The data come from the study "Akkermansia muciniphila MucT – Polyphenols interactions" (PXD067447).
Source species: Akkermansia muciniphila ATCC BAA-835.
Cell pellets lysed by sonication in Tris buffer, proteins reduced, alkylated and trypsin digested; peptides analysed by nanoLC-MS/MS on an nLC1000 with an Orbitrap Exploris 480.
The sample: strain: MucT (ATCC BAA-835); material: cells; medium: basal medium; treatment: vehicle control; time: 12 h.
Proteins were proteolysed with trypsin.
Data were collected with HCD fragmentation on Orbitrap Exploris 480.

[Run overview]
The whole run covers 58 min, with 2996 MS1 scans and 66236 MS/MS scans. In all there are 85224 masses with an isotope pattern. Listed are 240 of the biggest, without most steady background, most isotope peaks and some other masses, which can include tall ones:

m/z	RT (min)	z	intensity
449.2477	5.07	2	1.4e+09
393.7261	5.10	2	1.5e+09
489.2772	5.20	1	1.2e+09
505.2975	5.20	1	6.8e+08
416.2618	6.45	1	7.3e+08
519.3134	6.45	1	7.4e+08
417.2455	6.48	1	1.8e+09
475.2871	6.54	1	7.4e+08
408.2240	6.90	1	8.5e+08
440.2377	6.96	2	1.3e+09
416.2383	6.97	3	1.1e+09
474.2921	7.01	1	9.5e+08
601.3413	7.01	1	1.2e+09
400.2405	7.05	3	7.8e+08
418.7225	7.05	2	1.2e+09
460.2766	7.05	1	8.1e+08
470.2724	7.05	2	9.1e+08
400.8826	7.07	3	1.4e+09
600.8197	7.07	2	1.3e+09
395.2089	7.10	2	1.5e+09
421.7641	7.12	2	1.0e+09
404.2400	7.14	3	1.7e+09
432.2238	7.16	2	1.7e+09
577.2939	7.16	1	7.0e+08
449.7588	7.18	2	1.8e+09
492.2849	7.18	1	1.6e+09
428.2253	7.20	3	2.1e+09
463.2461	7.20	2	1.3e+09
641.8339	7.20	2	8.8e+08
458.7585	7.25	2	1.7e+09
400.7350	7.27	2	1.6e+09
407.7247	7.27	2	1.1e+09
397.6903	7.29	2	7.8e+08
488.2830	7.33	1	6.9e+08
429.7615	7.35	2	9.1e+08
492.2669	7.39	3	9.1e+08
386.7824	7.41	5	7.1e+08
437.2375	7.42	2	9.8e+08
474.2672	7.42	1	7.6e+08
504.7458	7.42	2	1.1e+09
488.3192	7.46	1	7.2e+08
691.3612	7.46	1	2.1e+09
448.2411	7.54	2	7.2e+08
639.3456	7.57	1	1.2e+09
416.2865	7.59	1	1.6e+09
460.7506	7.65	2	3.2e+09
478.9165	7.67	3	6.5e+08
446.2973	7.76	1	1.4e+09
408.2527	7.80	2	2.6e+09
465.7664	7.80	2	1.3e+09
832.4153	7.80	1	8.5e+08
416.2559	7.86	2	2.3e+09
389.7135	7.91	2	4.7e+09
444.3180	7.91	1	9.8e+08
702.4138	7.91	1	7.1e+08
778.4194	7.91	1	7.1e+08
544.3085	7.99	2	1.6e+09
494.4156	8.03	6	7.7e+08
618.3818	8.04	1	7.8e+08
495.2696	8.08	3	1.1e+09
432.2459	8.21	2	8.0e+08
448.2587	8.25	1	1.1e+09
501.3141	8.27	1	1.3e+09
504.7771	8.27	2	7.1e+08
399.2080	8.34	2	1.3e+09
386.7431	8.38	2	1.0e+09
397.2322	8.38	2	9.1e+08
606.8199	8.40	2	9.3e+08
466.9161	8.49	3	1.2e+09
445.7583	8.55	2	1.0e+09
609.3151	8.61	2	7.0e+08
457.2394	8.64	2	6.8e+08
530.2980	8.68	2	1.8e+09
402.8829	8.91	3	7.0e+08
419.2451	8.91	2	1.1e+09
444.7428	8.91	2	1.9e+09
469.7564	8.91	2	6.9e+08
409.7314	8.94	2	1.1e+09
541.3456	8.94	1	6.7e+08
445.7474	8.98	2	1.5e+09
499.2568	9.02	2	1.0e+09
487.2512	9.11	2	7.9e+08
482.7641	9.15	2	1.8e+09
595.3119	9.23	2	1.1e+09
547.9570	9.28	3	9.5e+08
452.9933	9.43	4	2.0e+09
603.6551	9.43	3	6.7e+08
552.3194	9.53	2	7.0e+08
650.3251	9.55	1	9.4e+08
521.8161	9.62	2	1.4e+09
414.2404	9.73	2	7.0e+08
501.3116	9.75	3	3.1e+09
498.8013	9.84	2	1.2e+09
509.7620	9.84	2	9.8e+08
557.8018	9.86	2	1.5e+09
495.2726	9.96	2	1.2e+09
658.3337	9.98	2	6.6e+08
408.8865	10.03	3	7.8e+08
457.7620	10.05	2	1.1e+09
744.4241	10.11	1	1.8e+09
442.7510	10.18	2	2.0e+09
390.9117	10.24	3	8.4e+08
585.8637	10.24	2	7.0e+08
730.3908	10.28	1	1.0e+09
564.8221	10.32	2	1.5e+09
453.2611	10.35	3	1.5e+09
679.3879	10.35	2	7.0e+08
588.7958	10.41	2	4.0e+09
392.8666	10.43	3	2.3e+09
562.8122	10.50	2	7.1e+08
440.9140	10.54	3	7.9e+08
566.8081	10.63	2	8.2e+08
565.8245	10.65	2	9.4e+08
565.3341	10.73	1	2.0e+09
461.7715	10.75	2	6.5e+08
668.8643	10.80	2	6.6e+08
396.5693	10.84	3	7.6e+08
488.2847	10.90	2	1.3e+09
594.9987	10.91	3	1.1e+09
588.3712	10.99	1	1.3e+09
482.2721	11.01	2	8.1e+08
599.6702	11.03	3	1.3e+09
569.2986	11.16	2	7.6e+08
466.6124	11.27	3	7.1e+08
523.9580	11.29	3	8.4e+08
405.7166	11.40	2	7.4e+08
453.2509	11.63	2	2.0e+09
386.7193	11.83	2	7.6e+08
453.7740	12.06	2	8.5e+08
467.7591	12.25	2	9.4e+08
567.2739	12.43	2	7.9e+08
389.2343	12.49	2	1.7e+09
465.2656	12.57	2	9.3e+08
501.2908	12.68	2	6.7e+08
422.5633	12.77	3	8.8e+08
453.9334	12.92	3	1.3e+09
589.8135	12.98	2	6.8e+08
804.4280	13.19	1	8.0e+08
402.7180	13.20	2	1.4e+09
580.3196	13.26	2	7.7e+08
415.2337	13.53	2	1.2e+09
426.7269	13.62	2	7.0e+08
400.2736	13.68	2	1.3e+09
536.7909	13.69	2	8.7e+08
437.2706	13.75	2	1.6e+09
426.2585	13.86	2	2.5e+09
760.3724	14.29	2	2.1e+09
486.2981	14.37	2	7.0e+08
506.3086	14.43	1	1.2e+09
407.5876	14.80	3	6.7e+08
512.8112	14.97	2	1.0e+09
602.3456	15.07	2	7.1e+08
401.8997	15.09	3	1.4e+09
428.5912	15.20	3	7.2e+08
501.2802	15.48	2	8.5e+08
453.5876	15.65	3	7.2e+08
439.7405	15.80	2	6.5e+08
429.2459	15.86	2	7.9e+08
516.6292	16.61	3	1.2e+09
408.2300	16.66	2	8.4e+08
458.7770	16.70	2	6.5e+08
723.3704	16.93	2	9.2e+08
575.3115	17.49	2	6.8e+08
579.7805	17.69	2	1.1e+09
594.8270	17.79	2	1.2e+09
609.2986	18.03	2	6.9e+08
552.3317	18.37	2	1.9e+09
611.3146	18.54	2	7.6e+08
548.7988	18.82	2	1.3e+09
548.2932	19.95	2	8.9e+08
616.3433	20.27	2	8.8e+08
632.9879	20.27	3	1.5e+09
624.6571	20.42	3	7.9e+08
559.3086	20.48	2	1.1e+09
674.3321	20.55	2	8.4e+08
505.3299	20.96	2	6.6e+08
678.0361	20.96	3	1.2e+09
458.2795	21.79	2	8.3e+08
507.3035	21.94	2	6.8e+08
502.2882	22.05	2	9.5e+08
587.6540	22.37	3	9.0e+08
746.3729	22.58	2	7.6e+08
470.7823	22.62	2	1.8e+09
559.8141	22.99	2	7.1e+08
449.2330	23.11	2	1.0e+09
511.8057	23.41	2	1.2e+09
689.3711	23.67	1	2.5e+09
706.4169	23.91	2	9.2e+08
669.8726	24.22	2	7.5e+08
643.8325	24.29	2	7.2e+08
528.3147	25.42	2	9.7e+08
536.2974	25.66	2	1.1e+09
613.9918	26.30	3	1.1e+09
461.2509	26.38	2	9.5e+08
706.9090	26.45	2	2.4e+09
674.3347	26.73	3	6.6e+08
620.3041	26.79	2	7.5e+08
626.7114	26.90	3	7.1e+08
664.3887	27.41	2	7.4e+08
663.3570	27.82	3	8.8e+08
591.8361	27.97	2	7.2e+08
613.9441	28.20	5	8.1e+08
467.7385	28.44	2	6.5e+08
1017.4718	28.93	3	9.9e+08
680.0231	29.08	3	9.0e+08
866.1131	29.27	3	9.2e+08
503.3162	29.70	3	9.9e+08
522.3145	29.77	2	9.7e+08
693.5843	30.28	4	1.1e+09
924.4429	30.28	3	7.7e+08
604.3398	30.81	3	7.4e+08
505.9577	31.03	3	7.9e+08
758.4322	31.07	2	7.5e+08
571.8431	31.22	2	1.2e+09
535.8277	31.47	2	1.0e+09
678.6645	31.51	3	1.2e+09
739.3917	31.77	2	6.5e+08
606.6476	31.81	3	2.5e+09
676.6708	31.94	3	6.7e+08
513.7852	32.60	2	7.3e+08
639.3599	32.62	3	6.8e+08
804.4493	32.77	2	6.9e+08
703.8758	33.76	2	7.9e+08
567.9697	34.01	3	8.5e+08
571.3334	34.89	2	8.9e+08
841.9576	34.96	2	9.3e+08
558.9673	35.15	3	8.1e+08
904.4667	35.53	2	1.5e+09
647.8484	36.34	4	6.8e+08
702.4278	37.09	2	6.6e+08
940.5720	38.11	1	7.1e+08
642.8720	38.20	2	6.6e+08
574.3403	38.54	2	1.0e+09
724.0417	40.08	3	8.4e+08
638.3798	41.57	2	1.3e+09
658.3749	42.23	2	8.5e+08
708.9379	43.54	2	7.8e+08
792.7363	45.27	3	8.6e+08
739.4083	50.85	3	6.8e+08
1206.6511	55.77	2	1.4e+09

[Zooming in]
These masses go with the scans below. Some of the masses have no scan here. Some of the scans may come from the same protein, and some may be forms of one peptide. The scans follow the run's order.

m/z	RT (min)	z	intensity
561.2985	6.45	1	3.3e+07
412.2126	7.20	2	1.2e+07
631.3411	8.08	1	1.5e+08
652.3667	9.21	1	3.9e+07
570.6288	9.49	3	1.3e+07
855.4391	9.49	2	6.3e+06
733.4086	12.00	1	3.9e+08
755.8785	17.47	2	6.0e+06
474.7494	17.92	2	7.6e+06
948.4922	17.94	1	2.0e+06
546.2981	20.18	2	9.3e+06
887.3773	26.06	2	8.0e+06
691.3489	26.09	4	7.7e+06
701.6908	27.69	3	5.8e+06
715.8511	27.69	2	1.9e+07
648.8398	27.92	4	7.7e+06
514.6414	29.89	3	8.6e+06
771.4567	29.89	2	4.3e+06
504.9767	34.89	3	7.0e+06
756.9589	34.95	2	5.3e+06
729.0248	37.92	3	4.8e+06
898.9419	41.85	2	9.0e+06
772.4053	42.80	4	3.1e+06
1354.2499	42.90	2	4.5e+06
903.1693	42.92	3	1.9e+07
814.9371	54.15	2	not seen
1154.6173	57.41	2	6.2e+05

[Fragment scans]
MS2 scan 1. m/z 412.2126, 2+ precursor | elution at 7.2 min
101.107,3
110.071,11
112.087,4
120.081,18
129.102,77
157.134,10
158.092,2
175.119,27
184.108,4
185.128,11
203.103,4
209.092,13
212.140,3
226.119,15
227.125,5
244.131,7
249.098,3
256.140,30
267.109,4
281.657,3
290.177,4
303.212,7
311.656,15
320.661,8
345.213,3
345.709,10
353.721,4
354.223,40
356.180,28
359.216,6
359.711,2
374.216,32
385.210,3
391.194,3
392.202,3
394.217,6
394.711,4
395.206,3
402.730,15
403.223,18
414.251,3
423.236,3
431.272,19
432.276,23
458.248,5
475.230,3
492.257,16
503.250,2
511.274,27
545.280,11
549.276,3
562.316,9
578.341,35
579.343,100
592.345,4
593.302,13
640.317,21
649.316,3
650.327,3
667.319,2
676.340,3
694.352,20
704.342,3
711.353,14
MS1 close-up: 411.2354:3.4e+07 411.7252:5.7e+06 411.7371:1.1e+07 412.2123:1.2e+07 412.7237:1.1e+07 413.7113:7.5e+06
What it could be: {"GGFSGSRR": 0.70}
Fragment matches:
175.119	y1+
120.081	imm(F)
545.280	y5-NH3+
562.316	y5+
458.248	y4-NH3+
112.087	imm(R-NH3)
649.316	b7+
281.657	y5++
158.092	y1-NH3+
Probably mixed in: KTTPGYR [z=2] - y3+ 395.206, y4+ 492.257, y5+ 593.302, y6+ 694.352

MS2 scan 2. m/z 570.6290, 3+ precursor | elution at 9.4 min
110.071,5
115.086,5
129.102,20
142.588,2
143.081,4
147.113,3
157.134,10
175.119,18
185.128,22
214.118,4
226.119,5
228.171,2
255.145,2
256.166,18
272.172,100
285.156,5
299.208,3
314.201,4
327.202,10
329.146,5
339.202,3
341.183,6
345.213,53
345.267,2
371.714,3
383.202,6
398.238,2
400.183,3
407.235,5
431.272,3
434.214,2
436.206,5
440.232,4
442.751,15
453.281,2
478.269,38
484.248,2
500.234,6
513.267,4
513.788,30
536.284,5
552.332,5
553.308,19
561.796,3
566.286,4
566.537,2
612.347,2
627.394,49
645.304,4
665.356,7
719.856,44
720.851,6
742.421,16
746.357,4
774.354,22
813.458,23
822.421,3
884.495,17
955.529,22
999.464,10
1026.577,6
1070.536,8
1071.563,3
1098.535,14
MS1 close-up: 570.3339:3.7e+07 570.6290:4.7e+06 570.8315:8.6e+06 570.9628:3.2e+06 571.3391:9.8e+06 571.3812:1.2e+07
What it could be: {"YRNPNEPQVKPDPR": 0.99}
Fragment matches:
272.172	y2+
719.856	b12++
774.354	b6+
175.119	y1+
1098.535	b9+
999.464	b8+
1070.536	a9+
665.356	PQVKPD internal
500.234	b8++
341.183	KPD internal
436.206	b7++
746.357	a6+
645.304	b5+
612.347	y5+
434.214	b3+
453.281	PQVK internal
484.248	y4+
255.145	y2-NH3+
Probably mixed in: IAAAADPVKQR [z=2] - b2+ 185.128, b3+ 256.166, b4+ 327.202, b5+ 398.238, y3+ 431.272, b6+ 513.267, y5+ 627.394, y6+ 742.421, y7+ 813.458, y8+ 884.495, y9+ 955.529

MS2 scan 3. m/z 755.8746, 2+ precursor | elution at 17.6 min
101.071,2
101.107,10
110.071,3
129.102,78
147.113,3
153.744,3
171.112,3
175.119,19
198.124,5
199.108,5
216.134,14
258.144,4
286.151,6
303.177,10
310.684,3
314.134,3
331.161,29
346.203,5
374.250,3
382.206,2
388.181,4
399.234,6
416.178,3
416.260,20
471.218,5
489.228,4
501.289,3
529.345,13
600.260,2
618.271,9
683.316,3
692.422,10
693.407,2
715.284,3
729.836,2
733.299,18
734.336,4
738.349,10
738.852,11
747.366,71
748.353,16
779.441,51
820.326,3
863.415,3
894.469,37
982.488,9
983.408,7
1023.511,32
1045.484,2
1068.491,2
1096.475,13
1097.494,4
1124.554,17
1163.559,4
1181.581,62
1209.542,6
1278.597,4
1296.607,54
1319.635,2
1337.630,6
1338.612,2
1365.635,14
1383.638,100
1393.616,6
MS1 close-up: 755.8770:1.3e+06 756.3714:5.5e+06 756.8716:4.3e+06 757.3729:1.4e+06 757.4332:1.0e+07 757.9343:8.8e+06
What it could be: {"ASEQISSFTADARK": 0.80}
Fragment matches:
129.102	y1-H2O+
747.366	parent-NH3++
101.107	imm(K)
982.488	y9+
388.181	a4+
416.178	b4+
374.250	y3+
147.113	y1+
101.071	imm(Q)

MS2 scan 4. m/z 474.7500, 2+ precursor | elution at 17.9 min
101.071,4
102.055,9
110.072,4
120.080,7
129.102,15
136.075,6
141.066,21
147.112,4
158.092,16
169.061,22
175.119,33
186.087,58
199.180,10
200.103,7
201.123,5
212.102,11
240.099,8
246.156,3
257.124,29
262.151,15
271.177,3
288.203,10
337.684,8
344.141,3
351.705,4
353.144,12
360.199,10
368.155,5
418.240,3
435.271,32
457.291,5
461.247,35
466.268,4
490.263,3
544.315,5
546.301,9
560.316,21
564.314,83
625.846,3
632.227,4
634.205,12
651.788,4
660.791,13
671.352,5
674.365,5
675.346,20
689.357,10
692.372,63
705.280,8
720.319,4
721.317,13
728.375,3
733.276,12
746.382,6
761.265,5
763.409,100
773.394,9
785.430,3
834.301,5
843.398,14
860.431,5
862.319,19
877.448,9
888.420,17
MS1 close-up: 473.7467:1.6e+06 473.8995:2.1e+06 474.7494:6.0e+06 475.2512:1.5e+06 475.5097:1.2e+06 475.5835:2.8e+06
What it could be: {"ANAQEFIR": 0.99}
Fragment matches:
763.409	y6+
564.314	y4+
692.372	y5+
186.087	b2+
175.119	y1+
435.271	y3+
257.124	b3+
169.061	b2-NH3+
675.346	y5-NH3+
158.092	a2+
288.203	y2+
877.448	y7+
102.055	imm(E)
546.301	y4-H2O+
337.684	y5-H2O++
240.099	b3-NH3+
120.080	imm(F)
200.103	AQ internal
746.382	y6-NH3+
368.155	b4-NH3+
674.365	y5-H2O+
860.431	y7-NH3+
101.071	imm(Q)
271.177	y2-NH3+
418.240	y3-NH3+

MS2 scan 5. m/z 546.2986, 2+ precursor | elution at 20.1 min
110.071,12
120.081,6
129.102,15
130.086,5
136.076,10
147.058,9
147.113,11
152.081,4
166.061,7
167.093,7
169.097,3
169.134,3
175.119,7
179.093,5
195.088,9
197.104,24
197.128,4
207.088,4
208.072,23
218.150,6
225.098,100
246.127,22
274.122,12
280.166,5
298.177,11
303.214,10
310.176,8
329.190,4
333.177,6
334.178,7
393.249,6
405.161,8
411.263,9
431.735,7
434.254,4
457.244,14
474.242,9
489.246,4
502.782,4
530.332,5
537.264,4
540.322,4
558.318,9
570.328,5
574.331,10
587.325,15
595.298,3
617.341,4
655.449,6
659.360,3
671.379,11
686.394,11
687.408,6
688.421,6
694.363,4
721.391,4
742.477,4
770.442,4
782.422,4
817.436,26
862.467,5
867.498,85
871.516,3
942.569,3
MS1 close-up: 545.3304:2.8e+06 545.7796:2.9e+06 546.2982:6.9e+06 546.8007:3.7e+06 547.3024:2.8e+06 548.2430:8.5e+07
What it could be: {"SHPVTIFYK": 0.99}
Fragment matches:
225.098	b2+
867.498	y7+
197.104	a2+
129.102	y1-H2O+
457.244	y3+
110.071	imm(H)
147.113	y1+
298.177	PVT internal
671.379	y5+
136.076	imm(Y)
411.263	PVTI internal
310.176	y2+
120.081	imm(F)
280.166	PVT-H2O internal
570.328	y4+
130.086	y1-NH3+
721.391	PVTIFY internal
207.088	b2-H2O+
770.442	y6+
434.254	y7++
197.128	PV internal
502.782	y8++
617.341	b6-H2O+
782.422	b7+
169.134	PV-CO internal

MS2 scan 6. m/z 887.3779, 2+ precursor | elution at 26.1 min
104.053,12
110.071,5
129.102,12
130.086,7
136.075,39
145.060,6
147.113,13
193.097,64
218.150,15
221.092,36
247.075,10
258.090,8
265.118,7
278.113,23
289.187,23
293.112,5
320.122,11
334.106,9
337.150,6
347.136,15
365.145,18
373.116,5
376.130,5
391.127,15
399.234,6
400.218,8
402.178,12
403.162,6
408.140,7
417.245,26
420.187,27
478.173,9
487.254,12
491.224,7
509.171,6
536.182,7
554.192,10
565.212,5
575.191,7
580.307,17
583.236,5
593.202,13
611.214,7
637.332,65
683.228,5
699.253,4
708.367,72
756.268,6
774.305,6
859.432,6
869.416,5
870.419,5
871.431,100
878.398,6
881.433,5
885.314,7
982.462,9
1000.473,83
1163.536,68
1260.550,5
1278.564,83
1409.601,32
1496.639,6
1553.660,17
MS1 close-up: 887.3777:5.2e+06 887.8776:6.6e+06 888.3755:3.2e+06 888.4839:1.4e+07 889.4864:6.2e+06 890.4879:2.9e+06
What it could be: {"GYGSMDYEYAGYQAAK": 0.99}
Fragment matches:
871.431	y8+
1000.473	y9+
1278.564	y11+
708.367	y7+
1163.536	y10+
637.332	y6+
193.097	a2+
136.075	imm(Y)
221.092	b2+
1409.601	y12+
420.187	AGYQ internal
417.245	y4+
289.187	y3+
278.113	b3+
365.145	b4+
580.307	y5+
1553.660	y14+
218.150	y2+
347.136	b4-H2O+
391.127	GSMD internal
593.202	b6-H2O+
147.113	y1+
104.053	imm(M)
129.102	y1-H2O+
247.075	MD internal
982.462	y9-H2O+
478.173	b5-H2O+
334.106	SMD internal
400.218	y4-NH3+
130.086	y1-NH3+
885.314	b8-H2O+
611.214	b6+
265.118	YE-CO internal
408.140	DYE internal
1496.639	y13+
145.060	GS internal
756.268	b7-H2O+
337.150	a4+
399.234	y4-H2O+
1260.550	y11-H2O+
293.112	YE internal

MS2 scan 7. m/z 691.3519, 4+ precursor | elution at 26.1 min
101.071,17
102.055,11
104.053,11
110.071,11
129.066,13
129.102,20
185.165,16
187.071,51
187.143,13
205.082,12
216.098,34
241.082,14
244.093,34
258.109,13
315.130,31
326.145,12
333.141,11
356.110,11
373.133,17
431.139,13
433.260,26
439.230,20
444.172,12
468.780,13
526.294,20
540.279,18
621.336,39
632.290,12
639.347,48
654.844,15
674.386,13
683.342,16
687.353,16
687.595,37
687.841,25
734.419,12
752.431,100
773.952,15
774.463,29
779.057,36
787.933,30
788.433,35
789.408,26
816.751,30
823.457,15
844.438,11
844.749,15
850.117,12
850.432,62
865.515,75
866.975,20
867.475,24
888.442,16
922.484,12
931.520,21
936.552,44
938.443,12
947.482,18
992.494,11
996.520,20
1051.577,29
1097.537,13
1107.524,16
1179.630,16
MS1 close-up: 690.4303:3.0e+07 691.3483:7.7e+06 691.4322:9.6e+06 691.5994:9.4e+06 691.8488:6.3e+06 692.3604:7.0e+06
What it could be: {"TNTISEREKQDQLLDAMDLEREK": 0.60}
Fragment matches:
216.098	b2+
789.408	y6+
129.102	y1-H2O+
101.071	imm(Q)
674.386	y5+
104.053	imm(M)
102.055	imm(E)

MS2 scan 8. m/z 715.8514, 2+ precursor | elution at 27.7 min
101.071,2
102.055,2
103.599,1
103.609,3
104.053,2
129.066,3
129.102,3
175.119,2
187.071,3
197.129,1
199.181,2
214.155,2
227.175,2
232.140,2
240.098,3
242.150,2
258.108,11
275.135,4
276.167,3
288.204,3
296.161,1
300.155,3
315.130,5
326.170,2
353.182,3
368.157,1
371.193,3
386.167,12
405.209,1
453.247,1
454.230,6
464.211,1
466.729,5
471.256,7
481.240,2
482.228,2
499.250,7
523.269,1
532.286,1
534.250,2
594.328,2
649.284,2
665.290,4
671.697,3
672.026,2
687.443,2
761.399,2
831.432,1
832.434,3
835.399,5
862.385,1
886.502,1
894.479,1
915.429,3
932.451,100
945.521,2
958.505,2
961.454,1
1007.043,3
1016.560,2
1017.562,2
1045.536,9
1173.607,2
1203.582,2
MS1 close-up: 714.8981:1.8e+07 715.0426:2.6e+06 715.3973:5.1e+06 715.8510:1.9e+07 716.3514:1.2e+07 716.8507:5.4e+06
What it could be: {"AGEQLPGLMEETR": 0.99}
Fragment matches:
932.451	y8+
386.167	b4+
258.108	b3+
1045.536	y9+
471.256	a5+
499.250	b5+
466.729	y8++
315.130	GEQ internal
835.399	y7+
665.290	y5+
187.071	GE internal
353.182	EQL-H2O internal
240.098	b3-H2O+
371.193	EQL internal
276.167	y2+
129.066	b2+
915.429	y8-NH3+
481.240	b5-H2O+
101.071	a2+
102.055	imm(E)
242.150	QL internal
534.250	y4+
175.119	y1+
214.155	QL-CO internal
482.228	b5-NH3+
104.053	imm(M)
405.209	y3+
368.157	b4-H2O+
523.269	y9++

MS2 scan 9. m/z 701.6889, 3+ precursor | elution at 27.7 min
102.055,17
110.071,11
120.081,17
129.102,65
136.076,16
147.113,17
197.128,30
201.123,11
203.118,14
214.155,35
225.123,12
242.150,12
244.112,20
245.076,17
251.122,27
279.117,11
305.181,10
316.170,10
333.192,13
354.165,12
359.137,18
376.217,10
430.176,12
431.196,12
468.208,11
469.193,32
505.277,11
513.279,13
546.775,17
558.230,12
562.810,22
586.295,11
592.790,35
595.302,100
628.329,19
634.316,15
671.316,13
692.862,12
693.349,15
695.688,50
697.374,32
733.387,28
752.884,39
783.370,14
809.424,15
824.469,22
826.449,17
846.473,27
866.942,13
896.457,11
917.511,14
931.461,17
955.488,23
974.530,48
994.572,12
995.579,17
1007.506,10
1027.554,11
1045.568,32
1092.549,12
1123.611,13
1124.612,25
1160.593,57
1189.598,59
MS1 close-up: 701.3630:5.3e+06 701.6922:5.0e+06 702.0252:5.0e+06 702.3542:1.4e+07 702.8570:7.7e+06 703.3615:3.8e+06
What it could be: {"QLEDIVCIPHEEAIHASAK": 0.99}
Fragment matches:
595.302	y11++
129.102	y1-H2O+
1189.598	y11+
695.688	parent-H2O+++
752.884	y14++
214.155	a2+
469.193	b4-NH3+
955.488	y9+
245.076	ED internal
826.449	y8+
931.461	y17++
147.113	y1+
546.775	y10++
102.055	imm(E)
809.424	y15++
783.370	b7-H2O+
513.279	y5+
866.942	y16++
225.123	b2-NH3+
242.150	b2+
1092.549	y10+
431.196	DIVC internal
354.165	b3-NH3+
468.208	b4-H2O+
201.123	y2-NH3+
896.457	b8-H2O+
110.071	imm(H)
586.295	y11-H2O++
305.181	y3+
316.170	IVC internal
376.217	y4+

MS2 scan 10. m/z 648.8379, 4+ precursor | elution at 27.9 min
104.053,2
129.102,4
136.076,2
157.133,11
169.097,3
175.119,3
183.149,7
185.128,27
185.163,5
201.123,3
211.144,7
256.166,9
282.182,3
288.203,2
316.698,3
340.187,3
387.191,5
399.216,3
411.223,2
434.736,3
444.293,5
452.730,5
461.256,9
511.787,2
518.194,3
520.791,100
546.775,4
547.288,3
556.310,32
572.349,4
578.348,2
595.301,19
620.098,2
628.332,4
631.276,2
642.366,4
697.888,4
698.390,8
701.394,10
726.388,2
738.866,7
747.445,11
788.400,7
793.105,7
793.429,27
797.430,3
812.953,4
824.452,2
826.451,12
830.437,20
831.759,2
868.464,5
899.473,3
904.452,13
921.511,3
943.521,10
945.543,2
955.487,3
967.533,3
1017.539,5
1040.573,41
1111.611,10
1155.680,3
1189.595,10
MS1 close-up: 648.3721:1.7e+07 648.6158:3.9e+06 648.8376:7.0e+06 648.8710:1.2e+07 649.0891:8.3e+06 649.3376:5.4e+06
What it could be: {"VYRQLEDIVC(+71.04)IPHEEAIHASAK": 0.40}
Fragment matches:
595.301	y11++
904.452	b7+
1189.595	y11+
738.866	y13++
788.400	y14++
1017.539	b8+
452.730	b7++
642.366	b5-H2O+
129.102	y1-H2O+
546.775	y10++
201.123	y2-NH3+
955.487	y9+
831.759	y21+++
136.076	imm(Y)

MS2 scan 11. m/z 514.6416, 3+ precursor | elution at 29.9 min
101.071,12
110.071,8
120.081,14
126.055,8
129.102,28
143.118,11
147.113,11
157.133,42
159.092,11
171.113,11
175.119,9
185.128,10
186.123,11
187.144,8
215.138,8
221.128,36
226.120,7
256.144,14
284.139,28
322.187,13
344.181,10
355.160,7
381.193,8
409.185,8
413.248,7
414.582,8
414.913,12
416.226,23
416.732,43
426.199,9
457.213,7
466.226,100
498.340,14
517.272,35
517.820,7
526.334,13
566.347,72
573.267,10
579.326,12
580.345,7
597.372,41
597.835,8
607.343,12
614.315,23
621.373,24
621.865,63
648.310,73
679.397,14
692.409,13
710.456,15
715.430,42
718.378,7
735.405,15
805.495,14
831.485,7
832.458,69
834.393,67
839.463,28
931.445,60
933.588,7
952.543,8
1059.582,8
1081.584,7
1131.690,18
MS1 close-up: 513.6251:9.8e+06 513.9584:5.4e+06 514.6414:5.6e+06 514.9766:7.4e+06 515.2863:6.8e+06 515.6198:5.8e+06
What it could be: {"AIGKINIPQEAFIK": 0.99}
Fragment matches:
832.458	y7+
416.732	y7++
157.133	a2+
597.372	b6+
129.102	y1-H2O+
735.405	y6+
710.456	b7+
120.081	imm(F)
679.397	y12++
101.071	imm(Q)
607.343	y5+
147.113	y1+
185.128	b2+
573.267	PQEAF internal
426.199	PQEA internal
1059.582	y9+
580.345	b6-NH3+
718.378	y6-NH3+
413.248	GKIN internal
355.160	PQE internal
Probably mixed in: TFTLELPKPPSGEK [z=3] - y6+ 614.315, y8+ 839.463, y9+ 952.543, y10+ 1081.584

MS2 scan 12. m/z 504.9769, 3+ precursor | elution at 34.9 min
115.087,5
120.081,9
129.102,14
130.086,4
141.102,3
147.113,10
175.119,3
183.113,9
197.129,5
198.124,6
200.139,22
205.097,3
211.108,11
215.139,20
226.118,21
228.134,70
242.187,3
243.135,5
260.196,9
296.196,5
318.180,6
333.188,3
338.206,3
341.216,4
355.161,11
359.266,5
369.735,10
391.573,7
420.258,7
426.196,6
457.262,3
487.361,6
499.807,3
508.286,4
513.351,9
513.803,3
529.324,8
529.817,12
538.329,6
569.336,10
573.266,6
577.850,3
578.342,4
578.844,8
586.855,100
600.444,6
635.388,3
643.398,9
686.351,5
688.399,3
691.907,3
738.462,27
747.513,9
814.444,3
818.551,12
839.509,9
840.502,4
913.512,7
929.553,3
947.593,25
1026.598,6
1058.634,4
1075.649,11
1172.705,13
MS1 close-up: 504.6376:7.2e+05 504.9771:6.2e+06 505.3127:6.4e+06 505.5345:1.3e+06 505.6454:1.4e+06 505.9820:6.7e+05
What it could be: {"INIPQEAFIKVLK": 0.99}
Fragment matches:
586.855	y10++
228.134	b2+
947.593	y8+
200.139	a2+
226.118	PQ internal
129.102	y1-H2O+
1172.705	y10+
529.817	y9-NH3++
818.551	y7+
211.108	b2-NH3+
355.161	PQE internal
1075.649	y9+
147.113	y1+
747.513	y6+
120.081	imm(F)
643.398	y11++
260.196	y2+
529.324	y9-H2O++
420.258	b4-H2O+
391.573	y10+++
538.329	y9++
487.361	y4+
600.444	y5+
198.124	PQ-CO internal
426.196	PQEA internal
573.266	PQEAF internal
686.351	PQEAFI internal
359.266	y3+
130.086	y1-NH3+
341.216	b3+
1058.634	y9-NH3+
578.342	y10-NH3++
577.850	y10-H2O++
691.907	y12-NH3++
242.187	y2-H2O+

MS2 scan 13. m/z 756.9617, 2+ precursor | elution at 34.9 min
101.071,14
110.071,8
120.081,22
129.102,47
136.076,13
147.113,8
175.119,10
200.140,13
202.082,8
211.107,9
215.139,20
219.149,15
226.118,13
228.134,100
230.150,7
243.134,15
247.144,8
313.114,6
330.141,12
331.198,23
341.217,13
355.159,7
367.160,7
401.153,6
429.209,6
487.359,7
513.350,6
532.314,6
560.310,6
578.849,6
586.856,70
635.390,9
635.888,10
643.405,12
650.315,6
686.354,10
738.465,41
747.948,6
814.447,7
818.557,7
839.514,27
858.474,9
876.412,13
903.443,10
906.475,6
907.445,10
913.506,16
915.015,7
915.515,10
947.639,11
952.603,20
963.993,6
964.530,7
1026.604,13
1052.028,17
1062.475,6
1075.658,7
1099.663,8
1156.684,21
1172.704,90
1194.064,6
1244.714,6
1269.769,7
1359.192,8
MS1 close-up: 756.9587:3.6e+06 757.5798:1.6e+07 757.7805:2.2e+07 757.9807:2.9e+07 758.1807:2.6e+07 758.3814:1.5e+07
The same neutral mass as scan 12, at another charge and at about the same time. Recurring here: that scan's b3+, y1+, y4+, y7+, y9+, y10+, y10++ and y11++.
What it could be: {"INIPQEAFIKVLK": 0.99}
Fragment matches:
228.134	b2+
1172.704	y10+
586.856	y10++
129.102	y1-H2O+
120.081	imm(F)
101.071	imm(Q)
200.140	a2+
341.217	b3+
643.405	y11++
686.354	PQEAFI internal
211.107	b2-NH3+
147.113	y1+
818.557	y7+
1075.658	y9+
487.359	y4+
355.159	PQE internal
747.948	parent-H2O++
Probably mixed in: SNQVFVYTKPGMDITPTVMKELNKDAPEGFDPSK [z=5] - b2+ 202.082, b3+ 330.141, y3+ 331.198, b4+ 429.209, y6+ 650.315, y8+ 876.412, y10+ 1062.475

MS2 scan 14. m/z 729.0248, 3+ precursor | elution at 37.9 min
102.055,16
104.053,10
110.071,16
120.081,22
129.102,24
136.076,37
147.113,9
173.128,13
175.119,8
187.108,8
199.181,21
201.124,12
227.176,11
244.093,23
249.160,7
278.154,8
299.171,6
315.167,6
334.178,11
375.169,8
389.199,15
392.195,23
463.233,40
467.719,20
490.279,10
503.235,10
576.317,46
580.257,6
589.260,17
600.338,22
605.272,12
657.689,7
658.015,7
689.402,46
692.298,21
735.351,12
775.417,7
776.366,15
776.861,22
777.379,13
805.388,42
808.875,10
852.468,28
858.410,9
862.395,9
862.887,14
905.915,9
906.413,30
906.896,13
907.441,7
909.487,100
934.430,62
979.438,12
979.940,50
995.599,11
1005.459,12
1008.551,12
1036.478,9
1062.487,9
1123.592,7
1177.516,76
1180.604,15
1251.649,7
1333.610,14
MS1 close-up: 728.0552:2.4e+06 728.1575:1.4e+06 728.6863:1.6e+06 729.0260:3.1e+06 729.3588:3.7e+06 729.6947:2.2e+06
What it could be: {"MTRTDSLEAGDVGYIIANMK": 0.99}
Fragment matches:
909.487	y8+
1177.516	b11+
934.430	b8+
576.317	y5+
689.402	y6+
805.388	b7+
463.233	y4+
136.076	imm(Y)
852.468	y7+
129.102	y1-H2O+
244.093	AGD internal
392.195	y3+
692.298	b6+
199.181	II-CO internal
467.719	b8++
589.260	b11++
102.055	imm(E)
1180.604	y11+
389.199	b3+
1333.610	b13+
173.128	SL-CO internal
201.124	SL internal
605.272	b5+
1008.551	y9+
1005.459	b9+
227.176	II internal
334.178	GYI internal
104.053	imm(M)
503.235	b9++
1062.487	b10+
147.113	y1+
278.154	y2+
375.169	y3-NH3+
1123.592	y10+
1251.649	y12+
580.257	b11-H2O++
299.171	IAN internal

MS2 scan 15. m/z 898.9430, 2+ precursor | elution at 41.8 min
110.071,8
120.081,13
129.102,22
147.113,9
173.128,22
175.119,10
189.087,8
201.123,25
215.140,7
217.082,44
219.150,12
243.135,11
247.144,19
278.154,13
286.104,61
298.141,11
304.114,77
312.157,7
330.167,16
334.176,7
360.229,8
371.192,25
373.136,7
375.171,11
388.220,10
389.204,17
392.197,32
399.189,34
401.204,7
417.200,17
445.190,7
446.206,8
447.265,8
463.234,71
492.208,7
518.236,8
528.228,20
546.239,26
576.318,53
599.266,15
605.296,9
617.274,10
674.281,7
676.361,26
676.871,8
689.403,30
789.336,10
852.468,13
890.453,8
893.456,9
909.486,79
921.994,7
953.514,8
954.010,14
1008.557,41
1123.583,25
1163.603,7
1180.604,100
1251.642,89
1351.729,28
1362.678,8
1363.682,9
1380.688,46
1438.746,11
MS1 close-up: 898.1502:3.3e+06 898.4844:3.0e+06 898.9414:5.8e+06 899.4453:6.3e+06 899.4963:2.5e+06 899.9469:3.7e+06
Against scan 14, this peptide measures about 388.18 Da lighter. Shared peaks include that scan's y5+, y6+, y7+, y8+, y9+, y10+, y11+ and y12+. Moved by the same mass: that scan's b6+ to 304.114 (b3+ here), b7+ to 417.200 (b4+ here), b8+ to 546.239 (b5+ here), b9+ to 617.274 (b6+ here).
What it could be: {"TDSLEAGDVGYIIANMK": 0.99}
Fragment matches:
1180.604	y11+
1251.642	y12+
909.486	y8+
304.114	b3+
463.234	y4+
286.104	b3-H2O+
576.318	y5+
1380.688	y13+
217.082	b2+
1008.557	y9+
399.189	b4-H2O+
392.197	y3+
689.403	y6+
546.239	b5+
1123.583	y10+
201.123	SL internal
371.192	LEAG internal
129.102	y1-H2O+
173.128	SL-CO internal
528.228	b5-H2O+
389.204	a4+
417.200	b4+
330.167	SLE internal
599.266	b6-H2O+
278.154	y2+
852.468	y7+
243.135	LE internal
375.171	y3-NH3+
617.274	b6+
1363.682	y13-H2O+ iso1
147.113	y1+
1362.678	y13-H2O+
189.087	a2+
446.206	y4-NH3+
334.176	GYI internal
373.136	EAGD internal
215.140	LE-CO internal
445.190	DSLE internal
401.204	SLEA internal
312.157	SLE-H2O internal

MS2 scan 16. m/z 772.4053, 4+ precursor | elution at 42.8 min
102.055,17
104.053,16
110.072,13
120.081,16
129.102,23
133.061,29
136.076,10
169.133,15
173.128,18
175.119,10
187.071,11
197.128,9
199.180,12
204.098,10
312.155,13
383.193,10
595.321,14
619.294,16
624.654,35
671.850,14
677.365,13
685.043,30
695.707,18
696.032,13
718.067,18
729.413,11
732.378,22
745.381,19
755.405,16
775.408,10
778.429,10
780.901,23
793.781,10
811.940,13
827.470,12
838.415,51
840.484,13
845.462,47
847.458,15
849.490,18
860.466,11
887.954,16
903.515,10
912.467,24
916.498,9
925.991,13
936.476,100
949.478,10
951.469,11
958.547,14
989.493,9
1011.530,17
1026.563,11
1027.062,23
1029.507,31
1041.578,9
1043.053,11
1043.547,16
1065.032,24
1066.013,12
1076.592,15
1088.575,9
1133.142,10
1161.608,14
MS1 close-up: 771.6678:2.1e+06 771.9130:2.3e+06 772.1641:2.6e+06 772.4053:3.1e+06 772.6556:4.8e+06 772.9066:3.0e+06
What it could be: {"LIKMDMLIAGEPVDAFSMIVHQDKAASR": 0.99}
Fragment matches:
936.476	y17++
838.415	y15++
845.462	b7+
624.654	y17+++
1029.507	y19++
912.467	y8+
1065.032	y20++
780.901	y14++
732.378	b6+
745.381	y13++
102.055	imm(E)
1011.530	y9+
120.081	imm(F)
887.954	y16++
104.053	imm(M)
169.133	b3-H2O++
958.547	b8+
671.850	y12++
110.072	imm(H)
312.155	PVD internal
199.180	a2+
187.071	GE internal
175.119	y1+
383.193	GEPV internal
775.408	y7+
197.128	PV internal

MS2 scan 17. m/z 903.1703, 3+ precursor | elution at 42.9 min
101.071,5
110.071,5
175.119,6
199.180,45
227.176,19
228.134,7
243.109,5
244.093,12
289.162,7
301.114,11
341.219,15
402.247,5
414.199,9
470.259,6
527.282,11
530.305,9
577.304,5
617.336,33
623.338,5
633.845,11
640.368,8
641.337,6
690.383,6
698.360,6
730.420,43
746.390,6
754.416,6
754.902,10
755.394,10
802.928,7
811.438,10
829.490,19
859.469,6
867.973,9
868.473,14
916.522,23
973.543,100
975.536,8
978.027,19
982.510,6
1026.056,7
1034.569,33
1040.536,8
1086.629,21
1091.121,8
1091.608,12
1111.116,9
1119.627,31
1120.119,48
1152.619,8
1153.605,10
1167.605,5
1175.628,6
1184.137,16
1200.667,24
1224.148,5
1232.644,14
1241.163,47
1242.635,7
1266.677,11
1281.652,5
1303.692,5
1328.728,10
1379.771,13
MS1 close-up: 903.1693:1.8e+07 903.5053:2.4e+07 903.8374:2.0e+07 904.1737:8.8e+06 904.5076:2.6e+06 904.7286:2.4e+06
What it could be: {"LINEGILNRENIQNLGSVLSQINR": 0.75, "LINEGILNRENLQNLGSVLSQINR": 0.20}
Fragment matches (first sequence):
973.543	y9+
1120.119	y20++ iso1
1241.163	y22++
199.180	a2+
730.420	y6+
1034.569	y18++
617.336	y5+
1119.627	y20++
1200.667	y11+
916.522	y8+
1086.629	y10+
829.490	y7+
227.176	b2+
978.027	y17++
1184.137	y21++
341.219	b3+
868.473	b15++ iso1
1232.644	y22-NH3++
1379.771	b12+
244.093	NE internal
301.114	NEG internal
1266.677	b11+
527.282	b5+
633.845	b11++
811.438	b14++
1328.728	y12+
867.973	b15++
414.199	INEG internal
1111.116	y20-NH3++
530.305	y4+
640.368	b6+
802.928	b14-NH3++
1026.056	y18-NH3++
228.134	IN internal
289.162	y2+
470.259	b4+
859.469	b15-NH3++
1175.628	y21-NH3++
754.416	b13++
690.383	b12++
175.119	y1+
243.109	QN internal
101.071	imm(Q)
402.247	y3+
623.338	b6-NH3+

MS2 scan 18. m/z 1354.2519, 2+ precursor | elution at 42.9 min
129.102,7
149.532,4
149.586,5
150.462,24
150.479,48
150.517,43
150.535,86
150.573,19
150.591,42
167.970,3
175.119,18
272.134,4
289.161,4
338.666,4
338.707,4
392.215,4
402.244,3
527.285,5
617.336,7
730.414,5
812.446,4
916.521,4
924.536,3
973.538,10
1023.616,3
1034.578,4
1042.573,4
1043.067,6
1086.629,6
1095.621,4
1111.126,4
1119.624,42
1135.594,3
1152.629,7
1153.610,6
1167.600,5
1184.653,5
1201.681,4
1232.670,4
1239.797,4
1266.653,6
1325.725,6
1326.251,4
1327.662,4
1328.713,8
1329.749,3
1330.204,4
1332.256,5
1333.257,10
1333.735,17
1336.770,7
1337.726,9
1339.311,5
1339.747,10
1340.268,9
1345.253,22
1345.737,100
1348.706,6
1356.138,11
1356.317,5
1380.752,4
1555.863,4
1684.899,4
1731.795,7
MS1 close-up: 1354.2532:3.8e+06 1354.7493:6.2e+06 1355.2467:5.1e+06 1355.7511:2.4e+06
What it could be: {"LINEGILNRENIQNLGSVLSQINR": 0.75, "LINEGILNRENLQNLGSVLSQINR": 0.20}
Fragment matches (first sequence):
1345.737	parent-NH3++
1119.624	y20++
1345.253	parent-H2O++
175.119	y1+
973.538	y9+
1328.713	y12+
617.336	y5+
1152.629	b10+
1153.610	b21++
1086.629	y10+
730.414	y6+
527.285	b5+
1232.670	y22-NH3++
289.161	y2+
272.134	y2-NH3+
1111.126	y20-NH3++
1034.578	y18++
1684.899	y15+
916.521	y8+
1555.863	y14+
402.244	y3+
1135.594	b10-NH3+

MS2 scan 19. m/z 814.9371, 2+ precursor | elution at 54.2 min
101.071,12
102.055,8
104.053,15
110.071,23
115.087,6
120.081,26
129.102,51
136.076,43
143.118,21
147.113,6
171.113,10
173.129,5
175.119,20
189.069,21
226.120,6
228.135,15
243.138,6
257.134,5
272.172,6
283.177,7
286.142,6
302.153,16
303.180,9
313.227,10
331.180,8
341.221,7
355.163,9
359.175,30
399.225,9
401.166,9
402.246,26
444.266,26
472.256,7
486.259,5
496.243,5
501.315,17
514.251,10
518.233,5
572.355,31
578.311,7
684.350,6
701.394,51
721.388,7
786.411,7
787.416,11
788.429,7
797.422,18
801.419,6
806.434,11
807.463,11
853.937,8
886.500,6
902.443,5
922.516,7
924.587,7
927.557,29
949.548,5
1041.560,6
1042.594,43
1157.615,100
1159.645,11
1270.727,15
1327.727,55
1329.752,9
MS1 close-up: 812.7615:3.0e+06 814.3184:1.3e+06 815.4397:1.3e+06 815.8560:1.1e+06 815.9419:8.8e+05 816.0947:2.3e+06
What it could be: {"MGIGIDDILEAVVQR": 0.99}
Fragment matches:
1157.615	y10+
1327.727	y12+
701.394	y6+
1042.594	y9+
572.355	y5+
359.175	b4+
927.557	y8+
444.266	a5+
402.246	y3+
189.069	b2+
143.118	GI-CO internal
175.119	y1+
501.315	y4+
302.153	b3+
228.135	VQ internal
104.053	imm(M)
101.071	imm(Q)
171.113	GI internal
401.166	GIDD internal
303.180	y2+
399.225	y7-NH3++
331.180	a4+
102.055	imm(E)
341.221	GIGI internal
472.256	b5+
286.142	GID internal

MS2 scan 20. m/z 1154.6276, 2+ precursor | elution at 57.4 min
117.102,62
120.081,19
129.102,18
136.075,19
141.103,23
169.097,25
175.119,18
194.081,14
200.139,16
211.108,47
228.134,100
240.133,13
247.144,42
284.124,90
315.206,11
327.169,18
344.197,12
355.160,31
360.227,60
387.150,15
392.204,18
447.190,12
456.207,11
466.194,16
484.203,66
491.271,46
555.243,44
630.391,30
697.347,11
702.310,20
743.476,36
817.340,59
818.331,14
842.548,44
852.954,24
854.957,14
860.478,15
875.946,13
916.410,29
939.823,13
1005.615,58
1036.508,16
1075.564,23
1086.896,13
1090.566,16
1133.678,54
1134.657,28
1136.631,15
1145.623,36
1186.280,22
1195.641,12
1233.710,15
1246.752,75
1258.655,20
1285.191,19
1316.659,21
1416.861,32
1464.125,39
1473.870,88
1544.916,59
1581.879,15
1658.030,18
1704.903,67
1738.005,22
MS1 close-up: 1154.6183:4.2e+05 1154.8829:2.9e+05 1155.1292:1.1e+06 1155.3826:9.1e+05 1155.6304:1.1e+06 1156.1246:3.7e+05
What it could be: {"VFIMLPGEYIGDIMQLVLEK": 0.80}
Fragment matches:
1704.903	y15+
360.227	b3+
491.271	b4+
247.144	b2+
1145.623	y10+
852.954	y15++
136.075	imm(Y)
120.081	imm(F)
129.102	y1-H2O+
860.478	y7+

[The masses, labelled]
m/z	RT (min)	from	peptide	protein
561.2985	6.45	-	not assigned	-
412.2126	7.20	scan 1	GGFSGSRR (uncertain)	Mammalian cell entry related domain protein (B2ULW1), if the peptide is right
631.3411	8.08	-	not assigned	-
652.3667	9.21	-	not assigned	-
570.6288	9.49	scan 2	YRNPNEPQVKPDPR	Mammalian cell entry related domain protein (B2ULW1)
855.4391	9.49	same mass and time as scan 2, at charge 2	YRNPNEPQVKPDPR	Mammalian cell entry related domain protein (B2ULW1)
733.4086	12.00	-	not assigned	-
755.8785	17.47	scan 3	ASEQISSFTADARK (uncertain)	Mammalian cell entry related domain protein (B2ULW1), if the peptide is right
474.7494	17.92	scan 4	ANAQEFIR	Mammalian cell entry related domain protein (B2ULW1)
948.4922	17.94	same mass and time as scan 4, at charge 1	ANAQEFIR	Mammalian cell entry related domain protein (B2ULW1)
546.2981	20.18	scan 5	SHPVTIFYK	lepA
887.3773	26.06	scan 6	GYGSMDYEYAGYQAAK	lepA
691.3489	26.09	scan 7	TNTISEREKQDQLLDAMDLEREK (uncertain)	lepA, if the peptide is right
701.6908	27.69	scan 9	QLEDIVCIPHEEAIHASAK	lepA
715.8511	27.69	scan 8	AGEQLPGLMEETR	Mammalian cell entry related domain protein (B2ULW1)
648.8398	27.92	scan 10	VYRQLEDIVC(+71.04)IPHEEAIHASAK (only a guess)	lepA, if the peptide is right
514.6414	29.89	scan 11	AIGKINIPQEAFIK	lepA
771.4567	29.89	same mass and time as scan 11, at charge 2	AIGKINIPQEAFIK	lepA
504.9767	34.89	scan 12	INIPQEAFIKVLK	lepA
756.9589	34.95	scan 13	INIPQEAFIKVLK	lepA
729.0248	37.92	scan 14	MTRTDSLEAGDVGYIIANMK	lepA
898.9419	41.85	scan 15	TDSLEAGDVGYIIANMK	lepA
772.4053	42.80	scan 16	LIKMDMLIAGEPVDAFSMIVHQDKAASR	lepA
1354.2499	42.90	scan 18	LINEGILNRENIQNLGSVLSQINR (I or L uncertain)	Mammalian cell entry related domain protein (B2ULW1)
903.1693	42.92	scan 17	LINEGILNRENIQNLGSVLSQINR (I or L uncertain)	Mammalian cell entry related domain protein (B2ULW1)
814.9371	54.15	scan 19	MGIGIDDILEAVVQR	lepA
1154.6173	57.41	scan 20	VFIMLPGEYIGDIMQLVLEK (uncertain)	lepA, if the peptide is right

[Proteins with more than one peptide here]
- Scans 2, 4, 8, 17 and 18: 4 peptides of Mammalian cell entry related domain protein (Amuc_0161, B2ULW1). These scans cover residues 187-223, 296-303 and 313-326 of its 334 residues. Scans 1 and 3 may belong here too.
- Scans 5, 6, 9, 11, 12, 13, 14, 15, 16 and 19: 9 peptides of Elongation factor 4 (lepA, B2UQX7). These scans cover residues 58-66, 148-181, 246-265, 467-510 and 580-596 of its 599 residues. Scans 7, 10 and 20 may belong here too.